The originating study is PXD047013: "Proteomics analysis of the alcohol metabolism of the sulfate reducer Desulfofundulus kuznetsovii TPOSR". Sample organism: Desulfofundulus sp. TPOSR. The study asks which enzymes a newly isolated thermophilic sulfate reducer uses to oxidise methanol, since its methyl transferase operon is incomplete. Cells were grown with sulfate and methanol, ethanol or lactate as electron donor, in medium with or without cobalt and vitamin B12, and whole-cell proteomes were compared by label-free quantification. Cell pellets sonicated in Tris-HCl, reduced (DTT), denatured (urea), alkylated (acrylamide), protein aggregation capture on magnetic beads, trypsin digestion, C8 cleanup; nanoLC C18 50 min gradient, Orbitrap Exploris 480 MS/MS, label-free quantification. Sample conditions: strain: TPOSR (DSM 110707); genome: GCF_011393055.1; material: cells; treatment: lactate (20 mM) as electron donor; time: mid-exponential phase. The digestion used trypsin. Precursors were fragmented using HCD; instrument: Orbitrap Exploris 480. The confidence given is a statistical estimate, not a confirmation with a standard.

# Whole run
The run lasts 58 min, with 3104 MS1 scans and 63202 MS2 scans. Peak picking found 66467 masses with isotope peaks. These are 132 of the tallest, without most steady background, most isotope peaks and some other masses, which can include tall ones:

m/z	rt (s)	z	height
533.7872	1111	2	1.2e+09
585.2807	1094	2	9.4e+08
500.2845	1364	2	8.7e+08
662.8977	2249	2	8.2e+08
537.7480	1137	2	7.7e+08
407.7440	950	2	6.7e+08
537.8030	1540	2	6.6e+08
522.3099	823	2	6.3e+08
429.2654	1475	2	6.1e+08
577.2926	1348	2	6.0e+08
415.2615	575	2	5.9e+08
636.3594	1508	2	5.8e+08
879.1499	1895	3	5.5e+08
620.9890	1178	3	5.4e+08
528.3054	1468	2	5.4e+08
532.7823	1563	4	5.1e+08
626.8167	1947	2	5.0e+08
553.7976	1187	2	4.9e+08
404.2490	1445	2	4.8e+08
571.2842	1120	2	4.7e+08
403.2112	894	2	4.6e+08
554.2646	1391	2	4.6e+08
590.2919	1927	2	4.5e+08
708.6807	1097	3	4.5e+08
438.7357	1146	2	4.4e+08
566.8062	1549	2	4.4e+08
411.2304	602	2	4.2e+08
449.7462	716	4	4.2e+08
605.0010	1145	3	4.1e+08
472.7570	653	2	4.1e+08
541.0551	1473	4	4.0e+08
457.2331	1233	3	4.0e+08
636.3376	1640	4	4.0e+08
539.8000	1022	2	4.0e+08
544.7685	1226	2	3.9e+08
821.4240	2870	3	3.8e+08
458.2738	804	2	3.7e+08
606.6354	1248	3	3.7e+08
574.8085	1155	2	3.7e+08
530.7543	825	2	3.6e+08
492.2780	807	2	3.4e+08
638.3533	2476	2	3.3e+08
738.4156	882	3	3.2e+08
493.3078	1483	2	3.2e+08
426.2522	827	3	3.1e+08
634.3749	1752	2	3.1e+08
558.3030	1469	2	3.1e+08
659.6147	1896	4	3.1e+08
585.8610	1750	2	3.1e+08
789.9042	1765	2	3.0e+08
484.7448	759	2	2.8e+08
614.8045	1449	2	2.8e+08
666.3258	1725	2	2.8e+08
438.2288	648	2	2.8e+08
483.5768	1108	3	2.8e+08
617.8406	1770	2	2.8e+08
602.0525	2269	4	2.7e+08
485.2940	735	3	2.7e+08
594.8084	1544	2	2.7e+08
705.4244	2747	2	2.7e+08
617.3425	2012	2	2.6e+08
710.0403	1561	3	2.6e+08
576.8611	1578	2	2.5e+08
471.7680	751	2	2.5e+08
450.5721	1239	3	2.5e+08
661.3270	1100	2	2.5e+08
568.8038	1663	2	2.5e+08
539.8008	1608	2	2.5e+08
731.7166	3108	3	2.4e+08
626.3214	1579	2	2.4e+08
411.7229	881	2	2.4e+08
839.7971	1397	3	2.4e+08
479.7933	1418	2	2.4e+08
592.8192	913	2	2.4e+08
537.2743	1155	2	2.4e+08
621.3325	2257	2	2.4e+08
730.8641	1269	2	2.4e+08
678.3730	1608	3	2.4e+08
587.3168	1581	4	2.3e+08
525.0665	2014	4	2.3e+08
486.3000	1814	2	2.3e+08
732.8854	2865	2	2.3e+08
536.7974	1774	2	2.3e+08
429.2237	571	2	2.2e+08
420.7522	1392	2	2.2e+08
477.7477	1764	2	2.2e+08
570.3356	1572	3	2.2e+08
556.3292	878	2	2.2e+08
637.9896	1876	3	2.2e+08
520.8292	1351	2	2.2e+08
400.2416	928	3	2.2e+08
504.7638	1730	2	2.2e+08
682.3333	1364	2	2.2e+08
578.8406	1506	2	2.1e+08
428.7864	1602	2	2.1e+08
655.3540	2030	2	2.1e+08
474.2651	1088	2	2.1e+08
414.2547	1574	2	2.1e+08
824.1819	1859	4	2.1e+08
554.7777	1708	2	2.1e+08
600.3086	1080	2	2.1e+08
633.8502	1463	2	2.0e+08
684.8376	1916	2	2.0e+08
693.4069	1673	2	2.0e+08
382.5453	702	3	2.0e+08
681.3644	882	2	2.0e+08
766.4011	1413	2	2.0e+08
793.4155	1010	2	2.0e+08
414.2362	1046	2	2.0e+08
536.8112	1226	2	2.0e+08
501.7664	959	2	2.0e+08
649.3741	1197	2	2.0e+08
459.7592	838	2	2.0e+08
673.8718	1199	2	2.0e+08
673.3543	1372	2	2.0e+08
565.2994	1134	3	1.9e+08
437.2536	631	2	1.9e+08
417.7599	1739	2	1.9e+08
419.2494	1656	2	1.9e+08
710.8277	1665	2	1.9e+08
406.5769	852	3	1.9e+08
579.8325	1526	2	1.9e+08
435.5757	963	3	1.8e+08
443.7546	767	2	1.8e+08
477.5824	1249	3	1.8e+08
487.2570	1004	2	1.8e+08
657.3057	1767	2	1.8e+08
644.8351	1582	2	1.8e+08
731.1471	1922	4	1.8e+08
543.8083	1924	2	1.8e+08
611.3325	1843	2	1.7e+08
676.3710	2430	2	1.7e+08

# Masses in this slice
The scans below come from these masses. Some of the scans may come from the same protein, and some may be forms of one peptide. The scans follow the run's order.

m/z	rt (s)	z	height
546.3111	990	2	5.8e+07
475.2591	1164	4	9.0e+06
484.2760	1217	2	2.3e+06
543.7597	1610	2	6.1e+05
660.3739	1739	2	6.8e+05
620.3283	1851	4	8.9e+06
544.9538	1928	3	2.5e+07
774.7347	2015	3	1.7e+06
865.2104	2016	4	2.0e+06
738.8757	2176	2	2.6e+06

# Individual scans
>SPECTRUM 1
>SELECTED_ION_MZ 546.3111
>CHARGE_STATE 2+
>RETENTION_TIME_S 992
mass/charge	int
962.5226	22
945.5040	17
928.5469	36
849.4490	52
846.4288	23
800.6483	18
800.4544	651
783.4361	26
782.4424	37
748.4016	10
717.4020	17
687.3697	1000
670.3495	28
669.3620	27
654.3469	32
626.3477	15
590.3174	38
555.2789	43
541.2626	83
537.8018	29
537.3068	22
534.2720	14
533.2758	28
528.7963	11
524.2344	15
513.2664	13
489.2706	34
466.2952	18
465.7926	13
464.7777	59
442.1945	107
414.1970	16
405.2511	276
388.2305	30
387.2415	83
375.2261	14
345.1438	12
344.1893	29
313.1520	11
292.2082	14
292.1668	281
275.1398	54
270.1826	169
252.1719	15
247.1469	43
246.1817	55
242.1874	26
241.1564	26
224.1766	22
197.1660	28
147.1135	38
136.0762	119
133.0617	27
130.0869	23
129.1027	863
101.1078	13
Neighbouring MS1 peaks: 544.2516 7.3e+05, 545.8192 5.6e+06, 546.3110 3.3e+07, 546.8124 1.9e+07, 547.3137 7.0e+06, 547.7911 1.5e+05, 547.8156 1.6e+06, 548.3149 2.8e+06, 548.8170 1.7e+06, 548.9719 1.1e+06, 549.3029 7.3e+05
Sequences that fit: {"YKLPTNEVK": "99%"}
Protein: Oxaloacetate decarboxylase, alpha subunit (SAMN02745219_00413, A0A1M6BJ42, Desulfofundulus thermosubterraneus)
Peak assignments: 147.1135: y1 | 246.1817: y2 | 375.2261: y3 | 489.2706: y4 | 590.3174: y5 | 687.3697: y6 | 344.1893: y6²⁺ | 800.4544: y7 | 928.5469: y8 | 464.7777: y8²⁺ | 292.1668: b2 | 405.2511: b3 | 717.4020: b6 | 846.4288: b7 | 945.5040: b8 | 129.1027: y1-H2O | 130.0869: y1-NH3 | 669.3620: y6-H2O | 670.3495: y6-NH3 | 782.4424: y7-H2O | 783.4361: y7-NH3 | 275.1398: b2-NH3 | 387.2415: b3-H2O | 388.2305: b3-NH3 | 537.3068: p-H2O²⁺ | 537.8018: p-NH3²⁺ | 242.1874: internal KL | 313.1520: internal PTN | 345.1438: internal TNE | 442.1945: internal PTNE | 541.2626: internal PTNEV | 101.1078: immonium K | 136.0762: immonium Y

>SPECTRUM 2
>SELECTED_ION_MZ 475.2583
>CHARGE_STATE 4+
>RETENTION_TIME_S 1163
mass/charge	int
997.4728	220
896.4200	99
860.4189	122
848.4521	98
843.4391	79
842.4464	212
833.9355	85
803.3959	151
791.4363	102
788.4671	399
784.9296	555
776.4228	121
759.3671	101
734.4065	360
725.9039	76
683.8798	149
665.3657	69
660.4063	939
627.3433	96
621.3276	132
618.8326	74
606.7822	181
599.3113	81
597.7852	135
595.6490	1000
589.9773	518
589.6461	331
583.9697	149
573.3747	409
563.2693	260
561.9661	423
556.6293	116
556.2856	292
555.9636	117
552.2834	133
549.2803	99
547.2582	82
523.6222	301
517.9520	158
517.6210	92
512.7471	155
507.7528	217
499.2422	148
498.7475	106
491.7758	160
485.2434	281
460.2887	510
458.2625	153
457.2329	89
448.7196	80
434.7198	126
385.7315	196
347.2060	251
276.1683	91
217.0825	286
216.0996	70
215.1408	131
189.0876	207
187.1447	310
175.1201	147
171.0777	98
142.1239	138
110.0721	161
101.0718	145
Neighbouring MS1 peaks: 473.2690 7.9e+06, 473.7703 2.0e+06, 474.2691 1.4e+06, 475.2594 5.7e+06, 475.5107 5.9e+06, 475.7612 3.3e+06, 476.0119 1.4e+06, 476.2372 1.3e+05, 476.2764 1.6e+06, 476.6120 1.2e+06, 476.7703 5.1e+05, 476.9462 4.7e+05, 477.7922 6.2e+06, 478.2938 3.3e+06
Sequences that fit: {"ITDTTLRDGHQSLLATR": "99%"}
Protein: Oxaloacetate decarboxylase, alpha subunit (SAMN02745219_00413, A0A1M6BJ42, Desulfofundulus thermosubterraneus)
Peak assignments: 175.1201: y1 | 276.1683: y2 | 347.2060: y3 | 460.2887: y4 | 573.3747: y5 | 660.4063: y6 | 788.4671: y7 | 491.7758: y9²⁺ | 627.3433: y11²⁺ | 683.8798: y12²⁺ | 734.4065: y13²⁺ | 784.9296: y14²⁺ | 523.6222: y14³⁺ | 842.4464: y15²⁺ | 561.9661: y15³⁺ | 595.6490: y16³⁺ | 215.1408: b2 | 776.4228: b14²⁺ | 517.9520: b14³⁺ | 385.7315: y7-H2O²⁺ | 618.8326: y11-NH3²⁺ | 725.9039: y13-NH3²⁺ | 833.9355: y15-NH3²⁺ | 187.1447: a2 | 189.0876: internal TD-CO | 216.0996: internal QS | 217.0825: internal TD | 101.0718: immonium Q | 110.0721: immonium H

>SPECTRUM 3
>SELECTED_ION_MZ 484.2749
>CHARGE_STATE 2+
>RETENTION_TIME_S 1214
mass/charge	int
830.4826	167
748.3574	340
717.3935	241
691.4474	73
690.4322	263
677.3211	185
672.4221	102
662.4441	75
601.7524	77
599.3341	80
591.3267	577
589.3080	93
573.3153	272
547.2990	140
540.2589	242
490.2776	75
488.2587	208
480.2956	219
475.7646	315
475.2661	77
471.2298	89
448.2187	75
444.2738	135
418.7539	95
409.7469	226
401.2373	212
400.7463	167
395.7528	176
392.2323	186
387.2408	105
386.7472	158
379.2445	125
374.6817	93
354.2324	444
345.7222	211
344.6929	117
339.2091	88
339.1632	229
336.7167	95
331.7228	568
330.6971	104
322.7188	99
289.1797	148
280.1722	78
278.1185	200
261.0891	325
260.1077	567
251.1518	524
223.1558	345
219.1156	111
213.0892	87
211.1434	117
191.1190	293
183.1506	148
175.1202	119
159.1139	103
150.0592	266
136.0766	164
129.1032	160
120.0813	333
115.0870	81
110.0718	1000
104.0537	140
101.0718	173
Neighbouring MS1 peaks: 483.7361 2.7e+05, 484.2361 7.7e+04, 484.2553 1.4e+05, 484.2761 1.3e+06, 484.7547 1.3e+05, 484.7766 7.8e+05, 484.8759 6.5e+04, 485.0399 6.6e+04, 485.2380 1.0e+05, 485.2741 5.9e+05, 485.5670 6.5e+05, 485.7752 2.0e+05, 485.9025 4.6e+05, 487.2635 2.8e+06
Sequences that fit: {"HLKTPLQM": "99%"}
Protein: Oxaloacetate decarboxylase, alpha subunit (SAMN02745219_00413, A0A1M6BJ42, Desulfofundulus thermosubterraneus)
Peak assignments: 150.0592: y1 | 278.1185: y2 | 488.2587: y4 | 589.3080: y5 | 717.3935: y6 | 830.4826: y7 | 251.1518: b2 | 379.2445: b3 | 480.2956: b4 | 289.1797: b5²⁺ | 690.4322: b6 | 345.7222: b6²⁺ | 409.7469: b7²⁺ | 260.1077: y2-H2O | 261.0891: y2-NH3 | 471.2298: y4-NH3 | 280.1722: b5-H2O²⁺ | 672.4221: b6-H2O | 336.7167: b6-H2O²⁺ | 400.7463: b7-H2O²⁺ | 401.2373: b7-NH3²⁺ | 223.1558: a2 | 475.2661: p-H2O²⁺ | 475.7646: p-NH3²⁺ | 183.1506: internal PL-CO | 211.1434: internal PL | 101.0718: immonium Q | 104.0537: immonium M | 110.0718: immonium H

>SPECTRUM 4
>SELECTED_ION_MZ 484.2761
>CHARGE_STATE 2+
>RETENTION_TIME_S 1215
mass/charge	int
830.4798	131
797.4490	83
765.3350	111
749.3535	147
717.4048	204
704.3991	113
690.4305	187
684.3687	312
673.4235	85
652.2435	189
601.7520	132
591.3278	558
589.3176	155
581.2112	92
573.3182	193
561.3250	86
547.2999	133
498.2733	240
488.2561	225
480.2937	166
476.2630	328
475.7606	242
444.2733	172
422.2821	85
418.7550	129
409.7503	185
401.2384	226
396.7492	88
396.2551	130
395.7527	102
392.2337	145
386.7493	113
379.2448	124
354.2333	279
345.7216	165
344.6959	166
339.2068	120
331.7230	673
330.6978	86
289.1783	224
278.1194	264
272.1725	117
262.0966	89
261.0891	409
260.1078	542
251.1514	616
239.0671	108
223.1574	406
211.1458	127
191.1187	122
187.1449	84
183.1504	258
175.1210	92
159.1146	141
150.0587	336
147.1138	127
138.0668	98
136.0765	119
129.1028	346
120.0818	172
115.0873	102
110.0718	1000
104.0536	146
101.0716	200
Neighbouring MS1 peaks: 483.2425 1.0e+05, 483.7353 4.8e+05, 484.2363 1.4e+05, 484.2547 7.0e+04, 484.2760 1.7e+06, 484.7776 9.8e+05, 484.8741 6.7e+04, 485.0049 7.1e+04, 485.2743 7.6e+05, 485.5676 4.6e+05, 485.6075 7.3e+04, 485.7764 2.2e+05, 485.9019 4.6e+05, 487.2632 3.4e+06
Same precursor as scan 3 and at about the same time. Recurring here: that scan's b6, b6²⁺, b7²⁺, y1, y2, y4, y6 and y7.
Sequences that fit: {"HLKTPLQM": "99%"}
Protein: Oxaloacetate decarboxylase, alpha subunit (SAMN02745219_00413, A0A1M6BJ42, Desulfofundulus thermosubterraneus)
Peak assignments: 150.0587: y1 | 278.1194: y2 | 488.2561: y4 | 717.4048: y6 | 830.4798: y7 | 251.1514: b2 | 379.2448: b3 | 480.2937: b4 | 289.1783: b5²⁺ | 690.4305: b6 | 345.7216: b6²⁺ | 409.7503: b7²⁺ | 260.1078: y2-H2O | 261.0891: y2-NH3 | 401.2384: b7-NH3²⁺ | 223.1574: a2 | 475.7606: p-NH3²⁺ | 339.2068: internal PLQ | 101.0716: immonium Q | 104.0536: immonium M | 110.0718: immonium H

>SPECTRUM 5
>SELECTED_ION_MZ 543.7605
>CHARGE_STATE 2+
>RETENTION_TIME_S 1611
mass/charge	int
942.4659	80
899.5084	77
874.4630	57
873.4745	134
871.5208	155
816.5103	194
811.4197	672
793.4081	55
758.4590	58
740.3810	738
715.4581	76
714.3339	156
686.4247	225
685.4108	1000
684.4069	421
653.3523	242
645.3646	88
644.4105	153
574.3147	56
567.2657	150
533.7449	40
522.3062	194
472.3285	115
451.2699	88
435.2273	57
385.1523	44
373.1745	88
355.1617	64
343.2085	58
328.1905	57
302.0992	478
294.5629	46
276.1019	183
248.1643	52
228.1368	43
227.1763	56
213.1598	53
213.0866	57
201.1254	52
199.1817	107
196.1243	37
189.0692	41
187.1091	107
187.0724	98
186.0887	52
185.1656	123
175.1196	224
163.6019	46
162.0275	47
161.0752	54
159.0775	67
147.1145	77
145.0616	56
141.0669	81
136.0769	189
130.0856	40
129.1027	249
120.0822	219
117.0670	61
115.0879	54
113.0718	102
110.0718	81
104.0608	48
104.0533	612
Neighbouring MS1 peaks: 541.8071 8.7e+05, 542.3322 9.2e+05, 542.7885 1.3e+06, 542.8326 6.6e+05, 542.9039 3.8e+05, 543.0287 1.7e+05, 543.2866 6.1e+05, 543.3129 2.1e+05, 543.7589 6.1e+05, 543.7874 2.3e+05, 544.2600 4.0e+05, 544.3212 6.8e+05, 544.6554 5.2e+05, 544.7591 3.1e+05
Sequences that fit: {"SGMAAM(+15.99)AYLR": "99%"}
Protein: a variant or close relative of Oxaloacetate decarboxylase, alpha subunit (SAMN02745219_00413, A0A1M6BJ42, Desulfofundulus thermosubterraneus)
Peak assignments: 175.1196: y1 | 451.2699: y3 | 522.3062: y4 | 740.3810: y6 | 811.4197: y7 | 942.4659: y8 | 145.0616: b2 | 276.1019: b3 | 117.0670: a2 | 104.0533: immonium M | 136.0769: immonium Y

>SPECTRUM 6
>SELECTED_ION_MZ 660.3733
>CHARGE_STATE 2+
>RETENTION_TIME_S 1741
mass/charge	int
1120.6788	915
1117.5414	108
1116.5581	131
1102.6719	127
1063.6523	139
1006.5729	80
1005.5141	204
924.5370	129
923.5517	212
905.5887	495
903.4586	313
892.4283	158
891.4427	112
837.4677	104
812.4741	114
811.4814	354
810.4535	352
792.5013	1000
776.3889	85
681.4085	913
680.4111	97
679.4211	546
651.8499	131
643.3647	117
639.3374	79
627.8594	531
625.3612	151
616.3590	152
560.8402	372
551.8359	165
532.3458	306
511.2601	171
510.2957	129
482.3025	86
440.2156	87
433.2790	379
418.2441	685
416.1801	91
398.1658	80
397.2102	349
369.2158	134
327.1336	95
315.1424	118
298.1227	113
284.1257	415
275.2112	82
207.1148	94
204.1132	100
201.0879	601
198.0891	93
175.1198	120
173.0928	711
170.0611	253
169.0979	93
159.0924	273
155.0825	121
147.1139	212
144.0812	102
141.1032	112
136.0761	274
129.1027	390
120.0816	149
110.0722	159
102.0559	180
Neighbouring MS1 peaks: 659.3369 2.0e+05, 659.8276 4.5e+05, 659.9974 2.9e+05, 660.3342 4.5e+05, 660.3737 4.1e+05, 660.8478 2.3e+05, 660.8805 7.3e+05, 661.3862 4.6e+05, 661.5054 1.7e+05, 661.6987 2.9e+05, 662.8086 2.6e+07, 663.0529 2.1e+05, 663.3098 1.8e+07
Sequences that fit: {"PADLLEPGLPAAR": "99%"}
Protein: Oxaloacetate decarboxylase, alpha subunit (SAMN02745219_00413, A0A1M6BJ42, Desulfofundulus thermosubterraneus)
Peak assignments: 175.1198: y1 | 681.4085: y7 | 810.4535: y8 | 169.0979: b2 | 284.1257: b3 | 397.2102: b4 | 510.2957: b5 | 639.3374: b6 | 141.1032: a2 | 369.2158: a4 | 482.3025: a5 | 102.0559: immonium E

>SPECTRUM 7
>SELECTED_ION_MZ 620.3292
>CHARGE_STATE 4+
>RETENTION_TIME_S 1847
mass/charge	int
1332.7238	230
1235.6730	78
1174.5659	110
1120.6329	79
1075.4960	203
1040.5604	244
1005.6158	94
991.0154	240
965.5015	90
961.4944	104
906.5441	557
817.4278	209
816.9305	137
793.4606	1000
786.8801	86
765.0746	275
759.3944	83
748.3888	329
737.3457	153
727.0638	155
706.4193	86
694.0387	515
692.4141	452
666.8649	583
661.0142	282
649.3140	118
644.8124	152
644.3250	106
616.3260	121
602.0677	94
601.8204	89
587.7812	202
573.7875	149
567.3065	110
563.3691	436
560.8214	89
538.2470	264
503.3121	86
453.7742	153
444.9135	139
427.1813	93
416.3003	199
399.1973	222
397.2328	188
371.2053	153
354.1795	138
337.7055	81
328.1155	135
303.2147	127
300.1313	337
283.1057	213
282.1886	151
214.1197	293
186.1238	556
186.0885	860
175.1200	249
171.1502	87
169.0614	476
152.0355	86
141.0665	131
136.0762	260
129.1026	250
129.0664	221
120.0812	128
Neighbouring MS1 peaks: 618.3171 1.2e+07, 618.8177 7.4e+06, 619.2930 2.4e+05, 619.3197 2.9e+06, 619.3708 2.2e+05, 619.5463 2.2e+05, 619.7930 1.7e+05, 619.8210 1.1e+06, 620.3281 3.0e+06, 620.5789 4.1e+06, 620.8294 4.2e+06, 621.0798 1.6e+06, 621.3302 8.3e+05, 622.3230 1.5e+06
Sequences that fit: {"GQNVVGYKHYPDDVLTEFIK(+27.99)K": "20%", "GQNVVGYKHYPDDVLT(+27.99)EFIKK": "10%", "something unlisted": "70%"}
The fragments leave the site open.
Protein: Oxaloacetate decarboxylase, alpha subunit (SAMN02745219_00413, A0A1M6BJ42, Desulfofundulus thermosubterraneus), if the peptide is right
Peak assignments, assuming the first: 416.3003: y3 | 563.3691: y4 | 282.1886: y4²⁺ | 692.4141: y5 | 793.4606: y6 | 397.2328: y6²⁺ | 906.5441: y7 | 453.7742: y7²⁺ | 1005.6158: y8 | 503.3121: y8²⁺ | 1120.6329: y9 | 560.8214: y9²⁺ | 1235.6730: y10 | 1332.7238: y11 | 666.8649: y11²⁺ | 444.9135: y11³⁺ | 748.3888: y12²⁺ | 816.9305: y13²⁺ | 991.0154: y16²⁺ | 661.0142: y16³⁺ | 1040.5604: y17²⁺ | 694.0387: y17³⁺ | 727.0638: y18³⁺ | 765.0746: y19³⁺ | 186.0885: b2 | 300.1313: b3 | 399.1973: b4 | 573.7875: b10²⁺ | 737.3457: b13²⁺ | 786.8801: b14²⁺ | 129.1026: y1-H2O | 337.7055: y5-H2O²⁺ | 169.0614: b2-NH3 | 283.1057: b3-NH3 | 965.5015: b9-H2O | 214.1197: internal NV | 328.1155: internal PDD | 120.0812: immonium F | 136.0762: immonium Y | 817.4278: y13²⁺ 13C

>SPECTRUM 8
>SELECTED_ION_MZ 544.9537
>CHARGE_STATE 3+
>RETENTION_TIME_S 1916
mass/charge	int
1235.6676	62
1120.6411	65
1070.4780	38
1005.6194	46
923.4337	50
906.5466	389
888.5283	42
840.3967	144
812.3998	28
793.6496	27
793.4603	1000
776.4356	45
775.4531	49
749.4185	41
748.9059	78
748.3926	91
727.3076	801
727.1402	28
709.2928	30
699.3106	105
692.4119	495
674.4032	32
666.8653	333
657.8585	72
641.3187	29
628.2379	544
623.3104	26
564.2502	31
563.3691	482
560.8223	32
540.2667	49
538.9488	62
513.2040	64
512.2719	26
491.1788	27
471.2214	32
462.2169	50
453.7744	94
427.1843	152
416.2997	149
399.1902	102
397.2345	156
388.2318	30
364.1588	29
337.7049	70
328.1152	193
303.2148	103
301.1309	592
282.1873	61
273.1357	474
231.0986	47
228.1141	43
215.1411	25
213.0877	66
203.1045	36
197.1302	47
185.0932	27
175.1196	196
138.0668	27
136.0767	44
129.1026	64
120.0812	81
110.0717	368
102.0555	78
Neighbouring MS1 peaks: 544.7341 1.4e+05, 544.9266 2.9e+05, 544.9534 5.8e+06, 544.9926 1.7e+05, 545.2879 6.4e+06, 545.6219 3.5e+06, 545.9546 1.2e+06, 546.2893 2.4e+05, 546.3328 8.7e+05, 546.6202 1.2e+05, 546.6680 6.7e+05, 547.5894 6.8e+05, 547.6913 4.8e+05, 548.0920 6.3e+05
Sequences that fit: {"HYPDDVLTEFIK(+27.99)K": "30%", "something unlisted": "70%"}
Protein: Oxaloacetate decarboxylase, alpha subunit (SAMN02745219_00413, A0A1M6BJ42, Desulfofundulus thermosubterraneus), if the peptide is right
Peak assignments: 563.3691: y4 | 282.1873: y4²⁺ | 692.4119: y5 | 793.4603: y6 | 397.2345: y6²⁺ | 906.5466: y7 | 453.7744: y7²⁺ | 1005.6194: y8 | 1120.6411: y9 | 560.8223: y9²⁺ | 1235.6676: y10 | 666.8653: y11²⁺ | 748.3926: y12²⁺ | 301.1309: b2 | 513.2040: b4 | 628.2379: b5 | 727.3076: b6 | 364.1588: b6²⁺ | 840.3967: b7 | 471.2214: b8²⁺ | 1070.4780: b9 | 129.1026: y1-H2O | 674.4032: y5-H2O | 337.7049: y5-H2O²⁺ | 775.4531: y6-H2O | 776.4356: y6-NH3 | 388.2318: y6-H2O²⁺ | 888.5283: y7-H2O | 657.8585: y11-H2O²⁺ | 709.2928: b6-H2O | 923.4337: b8-H2O | 462.2169: b8-H2O²⁺ | 273.1357: a2 | 699.3106: a6 | 812.3998: a7 | 538.9488: p-H2O³⁺ | 185.0932: internal PD-CO | 197.1302: internal LT-H2O | 203.1045: internal TE-CO | 213.0877: internal PD | 215.1411: internal LT | 231.0986: internal TE | 328.1152: internal PDD | 427.1843: internal PDDV | 491.1788: internal YPDD | 641.3187: internal PDDVLT | 102.0555: immonium E | 110.0717: immonium H | 120.0812: immonium F | 136.0767: immonium Y

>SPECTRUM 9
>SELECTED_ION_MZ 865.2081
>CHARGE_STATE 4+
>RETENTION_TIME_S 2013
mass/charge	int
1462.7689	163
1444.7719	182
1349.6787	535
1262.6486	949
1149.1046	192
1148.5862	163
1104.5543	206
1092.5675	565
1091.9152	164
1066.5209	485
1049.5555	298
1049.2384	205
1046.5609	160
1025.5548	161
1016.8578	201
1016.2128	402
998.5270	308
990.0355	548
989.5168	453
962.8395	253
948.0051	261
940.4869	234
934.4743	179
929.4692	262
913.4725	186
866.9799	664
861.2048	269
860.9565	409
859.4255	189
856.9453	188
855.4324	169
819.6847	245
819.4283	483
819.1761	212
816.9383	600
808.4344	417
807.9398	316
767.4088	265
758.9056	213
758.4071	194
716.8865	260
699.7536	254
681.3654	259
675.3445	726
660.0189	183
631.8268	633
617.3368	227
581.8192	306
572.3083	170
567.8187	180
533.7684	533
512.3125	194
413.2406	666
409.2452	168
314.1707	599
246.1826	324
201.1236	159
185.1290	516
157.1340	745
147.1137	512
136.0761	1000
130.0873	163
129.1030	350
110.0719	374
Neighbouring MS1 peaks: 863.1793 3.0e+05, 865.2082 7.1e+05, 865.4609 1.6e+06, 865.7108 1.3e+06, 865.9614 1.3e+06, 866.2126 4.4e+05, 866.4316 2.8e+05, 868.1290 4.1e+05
Sequences that fit: {"AIEVVKQEGAHAQATVVYTISPVHDLEYYVK": "99%"}
Protein: Oxaloacetate decarboxylase, alpha subunit (SAMN02745219_00413, A0A1M6BJ42, Desulfofundulus thermosubterraneus)
Peak assignments: 147.1137: y1 | 246.1826: y2 | 409.2452: y3 | 572.3083: y4 | 929.4692: y7 | 1066.5209: y8 | 533.7684: y8²⁺ | 1262.6486: y10 | 631.8268: y10²⁺ | 1349.6787: y11 | 675.3445: y11²⁺ | 1462.7689: y12 | 913.4725: y15²⁺ | 1148.5862: y20²⁺ | 1091.9152: y29³⁺ | 819.1761: y29⁴⁺ | 185.1290: b2 | 314.1707: b3 | 413.2406: b4 | 512.3125: b5 | 1025.5548: b10 | 581.8192: b11²⁺ | 617.3368: b12²⁺ | 681.3654: b13²⁺ | 716.8865: b14²⁺ | 767.4088: b15²⁺ | 816.9383: b16²⁺ | 948.0051: b18²⁺ | 998.5270: b19²⁺ | 962.8395: b27³⁺ | 1104.5543: b30³⁺ | 129.1030: y1-H2O | 130.0873: y1-NH3 | 1444.7719: y12-H2O | 855.4324: y14-NH3²⁺ | 758.4071: b15-H2O²⁺ | 758.9056: b15-NH3²⁺ | 807.9398: b16-H2O²⁺ | 808.4344: b16-NH3²⁺ | 989.5168: b19-H2O²⁺ | 1046.5609: b20-NH3²⁺ | 157.1340: a2 | 860.9565: p-NH3⁴⁺ | 201.1236: internal TV | 110.0719: immonium H | 136.0761: immonium Y | 819.4283: y29⁴⁺ 13C | 819.6847: y29⁴⁺ 13C2 | 861.2048: p-NH3⁴⁺ 13C

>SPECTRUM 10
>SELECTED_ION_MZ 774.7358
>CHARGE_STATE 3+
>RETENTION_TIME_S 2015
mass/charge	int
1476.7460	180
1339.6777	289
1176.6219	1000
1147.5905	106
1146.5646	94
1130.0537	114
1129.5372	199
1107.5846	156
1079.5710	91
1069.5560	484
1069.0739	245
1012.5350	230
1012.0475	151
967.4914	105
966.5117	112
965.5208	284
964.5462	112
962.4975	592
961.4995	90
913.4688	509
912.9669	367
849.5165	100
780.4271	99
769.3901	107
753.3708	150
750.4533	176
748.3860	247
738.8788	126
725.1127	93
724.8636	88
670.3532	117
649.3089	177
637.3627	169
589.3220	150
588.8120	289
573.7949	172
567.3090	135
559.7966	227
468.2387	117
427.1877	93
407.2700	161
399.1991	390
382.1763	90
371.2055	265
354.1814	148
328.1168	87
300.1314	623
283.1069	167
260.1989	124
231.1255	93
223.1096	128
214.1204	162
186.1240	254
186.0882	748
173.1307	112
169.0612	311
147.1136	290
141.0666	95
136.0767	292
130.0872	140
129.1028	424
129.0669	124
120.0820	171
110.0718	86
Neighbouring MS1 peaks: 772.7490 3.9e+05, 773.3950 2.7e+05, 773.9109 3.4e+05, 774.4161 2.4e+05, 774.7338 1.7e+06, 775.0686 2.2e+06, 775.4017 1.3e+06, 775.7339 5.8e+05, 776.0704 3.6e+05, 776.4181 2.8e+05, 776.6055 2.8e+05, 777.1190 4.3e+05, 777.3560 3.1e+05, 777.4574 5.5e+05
Sequences that fit: {"GQNVVGYKHYPDDVLTEFIK": "99%"}
Protein: Oxaloacetate decarboxylase, alpha subunit (SAMN02745219_00413, A0A1M6BJ42, Desulfofundulus thermosubterraneus)
Peak assignments: 147.1136: y1 | 260.1989: y2 | 407.2700: y3 | 637.3627: y5 | 750.4533: y6 | 849.5165: y7 | 964.5462: y8 | 1079.5710: y9 | 1176.6219: y10 | 588.8120: y10²⁺ | 1339.6777: y11 | 670.3532: y11²⁺ | 1476.7460: y12 | 738.8788: y12²⁺ | 912.9669: y15²⁺ | 962.4975: y16²⁺ | 1012.0475: y17²⁺ | 1069.0739: y18²⁺ | 186.0882: b2 | 300.1314: b3 | 399.1991: b4 | 1146.5646: b10 | 573.7949: b10²⁺ | 129.1028: y1-H2O | 130.0872: y1-NH3 | 169.0612: b2-NH3 | 283.1069: b3-NH3 | 382.1763: b4-NH3 | 965.5208: b9-H2O | 1129.5372: b10-NH3 | 371.2055: a4 | 186.1240: internal NV-CO | 214.1204: internal NV | 328.1168: internal PDD | 427.1877: internal PDDV | 110.0718: immonium H | 120.0820: immonium F | 136.0767: immonium Y | 913.4688: y15²⁺ 13C

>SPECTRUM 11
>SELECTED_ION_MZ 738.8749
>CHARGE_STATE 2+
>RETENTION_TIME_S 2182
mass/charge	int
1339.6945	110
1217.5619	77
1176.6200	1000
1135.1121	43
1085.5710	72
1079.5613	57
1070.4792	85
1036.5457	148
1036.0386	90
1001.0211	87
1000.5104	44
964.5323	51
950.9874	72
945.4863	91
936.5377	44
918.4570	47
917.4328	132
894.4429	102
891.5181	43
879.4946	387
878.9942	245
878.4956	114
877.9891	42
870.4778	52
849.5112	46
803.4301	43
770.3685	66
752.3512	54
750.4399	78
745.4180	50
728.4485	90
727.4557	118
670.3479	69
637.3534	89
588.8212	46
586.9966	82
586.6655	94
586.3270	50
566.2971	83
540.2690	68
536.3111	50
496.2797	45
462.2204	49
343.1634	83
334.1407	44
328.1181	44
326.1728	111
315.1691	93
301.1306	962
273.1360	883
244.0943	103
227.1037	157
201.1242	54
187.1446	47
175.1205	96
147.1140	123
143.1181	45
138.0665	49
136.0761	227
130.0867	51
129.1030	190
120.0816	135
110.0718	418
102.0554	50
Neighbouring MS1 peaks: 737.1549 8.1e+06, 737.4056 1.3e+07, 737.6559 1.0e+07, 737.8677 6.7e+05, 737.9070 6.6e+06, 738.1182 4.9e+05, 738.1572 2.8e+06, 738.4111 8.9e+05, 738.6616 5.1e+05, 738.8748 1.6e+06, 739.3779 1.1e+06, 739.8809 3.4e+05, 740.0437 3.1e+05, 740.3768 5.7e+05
Compared with scan 10, the neutral mass is about 845.45 Da lighter. Shared peaks include that scan's y6, y7, y8, y9, y10, y10²⁺, y11 and y11²⁺.
Sequences that fit: {"HYPDDVLTEFIK": "99%"}
Protein: Oxaloacetate decarboxylase, alpha subunit (SAMN02745219_00413, A0A1M6BJ42, Desulfofundulus thermosubterraneus)
Peak assignments: 147.1140: y1 | 536.3111: y4 | 637.3534: y5 | 750.4399: y6 | 849.5112: y7 | 964.5323: y8 | 1079.5613: y9 | 1176.6200: y10 | 588.8212: y10²⁺ | 1339.6945: y11 | 670.3479: y11²⁺ | 301.1306: b2 | 1070.4792: b9 | 1217.5619: b10 | 129.1030: y1-H2O | 130.0867: y1-NH3 | 462.2204: b8-H2O²⁺ | 273.1360: a2 | 328.1181: internal PDD | 540.2690: internal PDDVL | 102.0554: immonium E | 110.0718: immonium H | 120.0816: immonium F | 136.0761: immonium Y

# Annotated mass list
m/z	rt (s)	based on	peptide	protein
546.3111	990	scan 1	YKLPTNEVK	Oxaloacetate decarboxylase, alpha subunit (A0A1M6BJ42)
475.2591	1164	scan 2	ITDTTLRDGHQSLLATR	Oxaloacetate decarboxylase, alpha subunit (A0A1M6BJ42)
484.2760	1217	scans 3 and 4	HLKTPLQM	Oxaloacetate decarboxylase, alpha subunit (A0A1M6BJ42)
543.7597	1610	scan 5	SGMAAM(+15.99)AYLR	a variant or close relative of Oxaloacetate decarboxylase, alpha subunit (A0A1M6BJ42)
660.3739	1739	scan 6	PADLLEPGLPAAR	Oxaloacetate decarboxylase, alpha subunit (A0A1M6BJ42)
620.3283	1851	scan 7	GQNVVGYKHYPDDVLTEFIK(+27.99)K (only a guess)	Oxaloacetate decarboxylase, alpha subunit (A0A1M6BJ42), if the peptide is right
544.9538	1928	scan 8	HYPDDVLTEFIK(+27.99)K (only a guess)	Oxaloacetate decarboxylase, alpha subunit (A0A1M6BJ42), if the peptide is right
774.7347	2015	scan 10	GQNVVGYKHYPDDVLTEFIK	Oxaloacetate decarboxylase, alpha subunit (A0A1M6BJ42)
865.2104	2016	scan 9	AIEVVKQEGAHAQATVVYTISPVHDLEYYVK	Oxaloacetate decarboxylase, alpha subunit (A0A1M6BJ42)
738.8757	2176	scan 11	HYPDDVLTEFIK	Oxaloacetate decarboxylase, alpha subunit (A0A1M6BJ42)

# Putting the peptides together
- Scans 1, 2, 3, 4, 5, 6, 9, 10 and 11: 8 peptides of Oxaloacetate decarboxylase, alpha subunit (SAMN02745219_00413, A0A1M6BJ42, Desulfofundulus thermosubterraneus) or of its close relatives. Scans 7 and 8 may belong here too.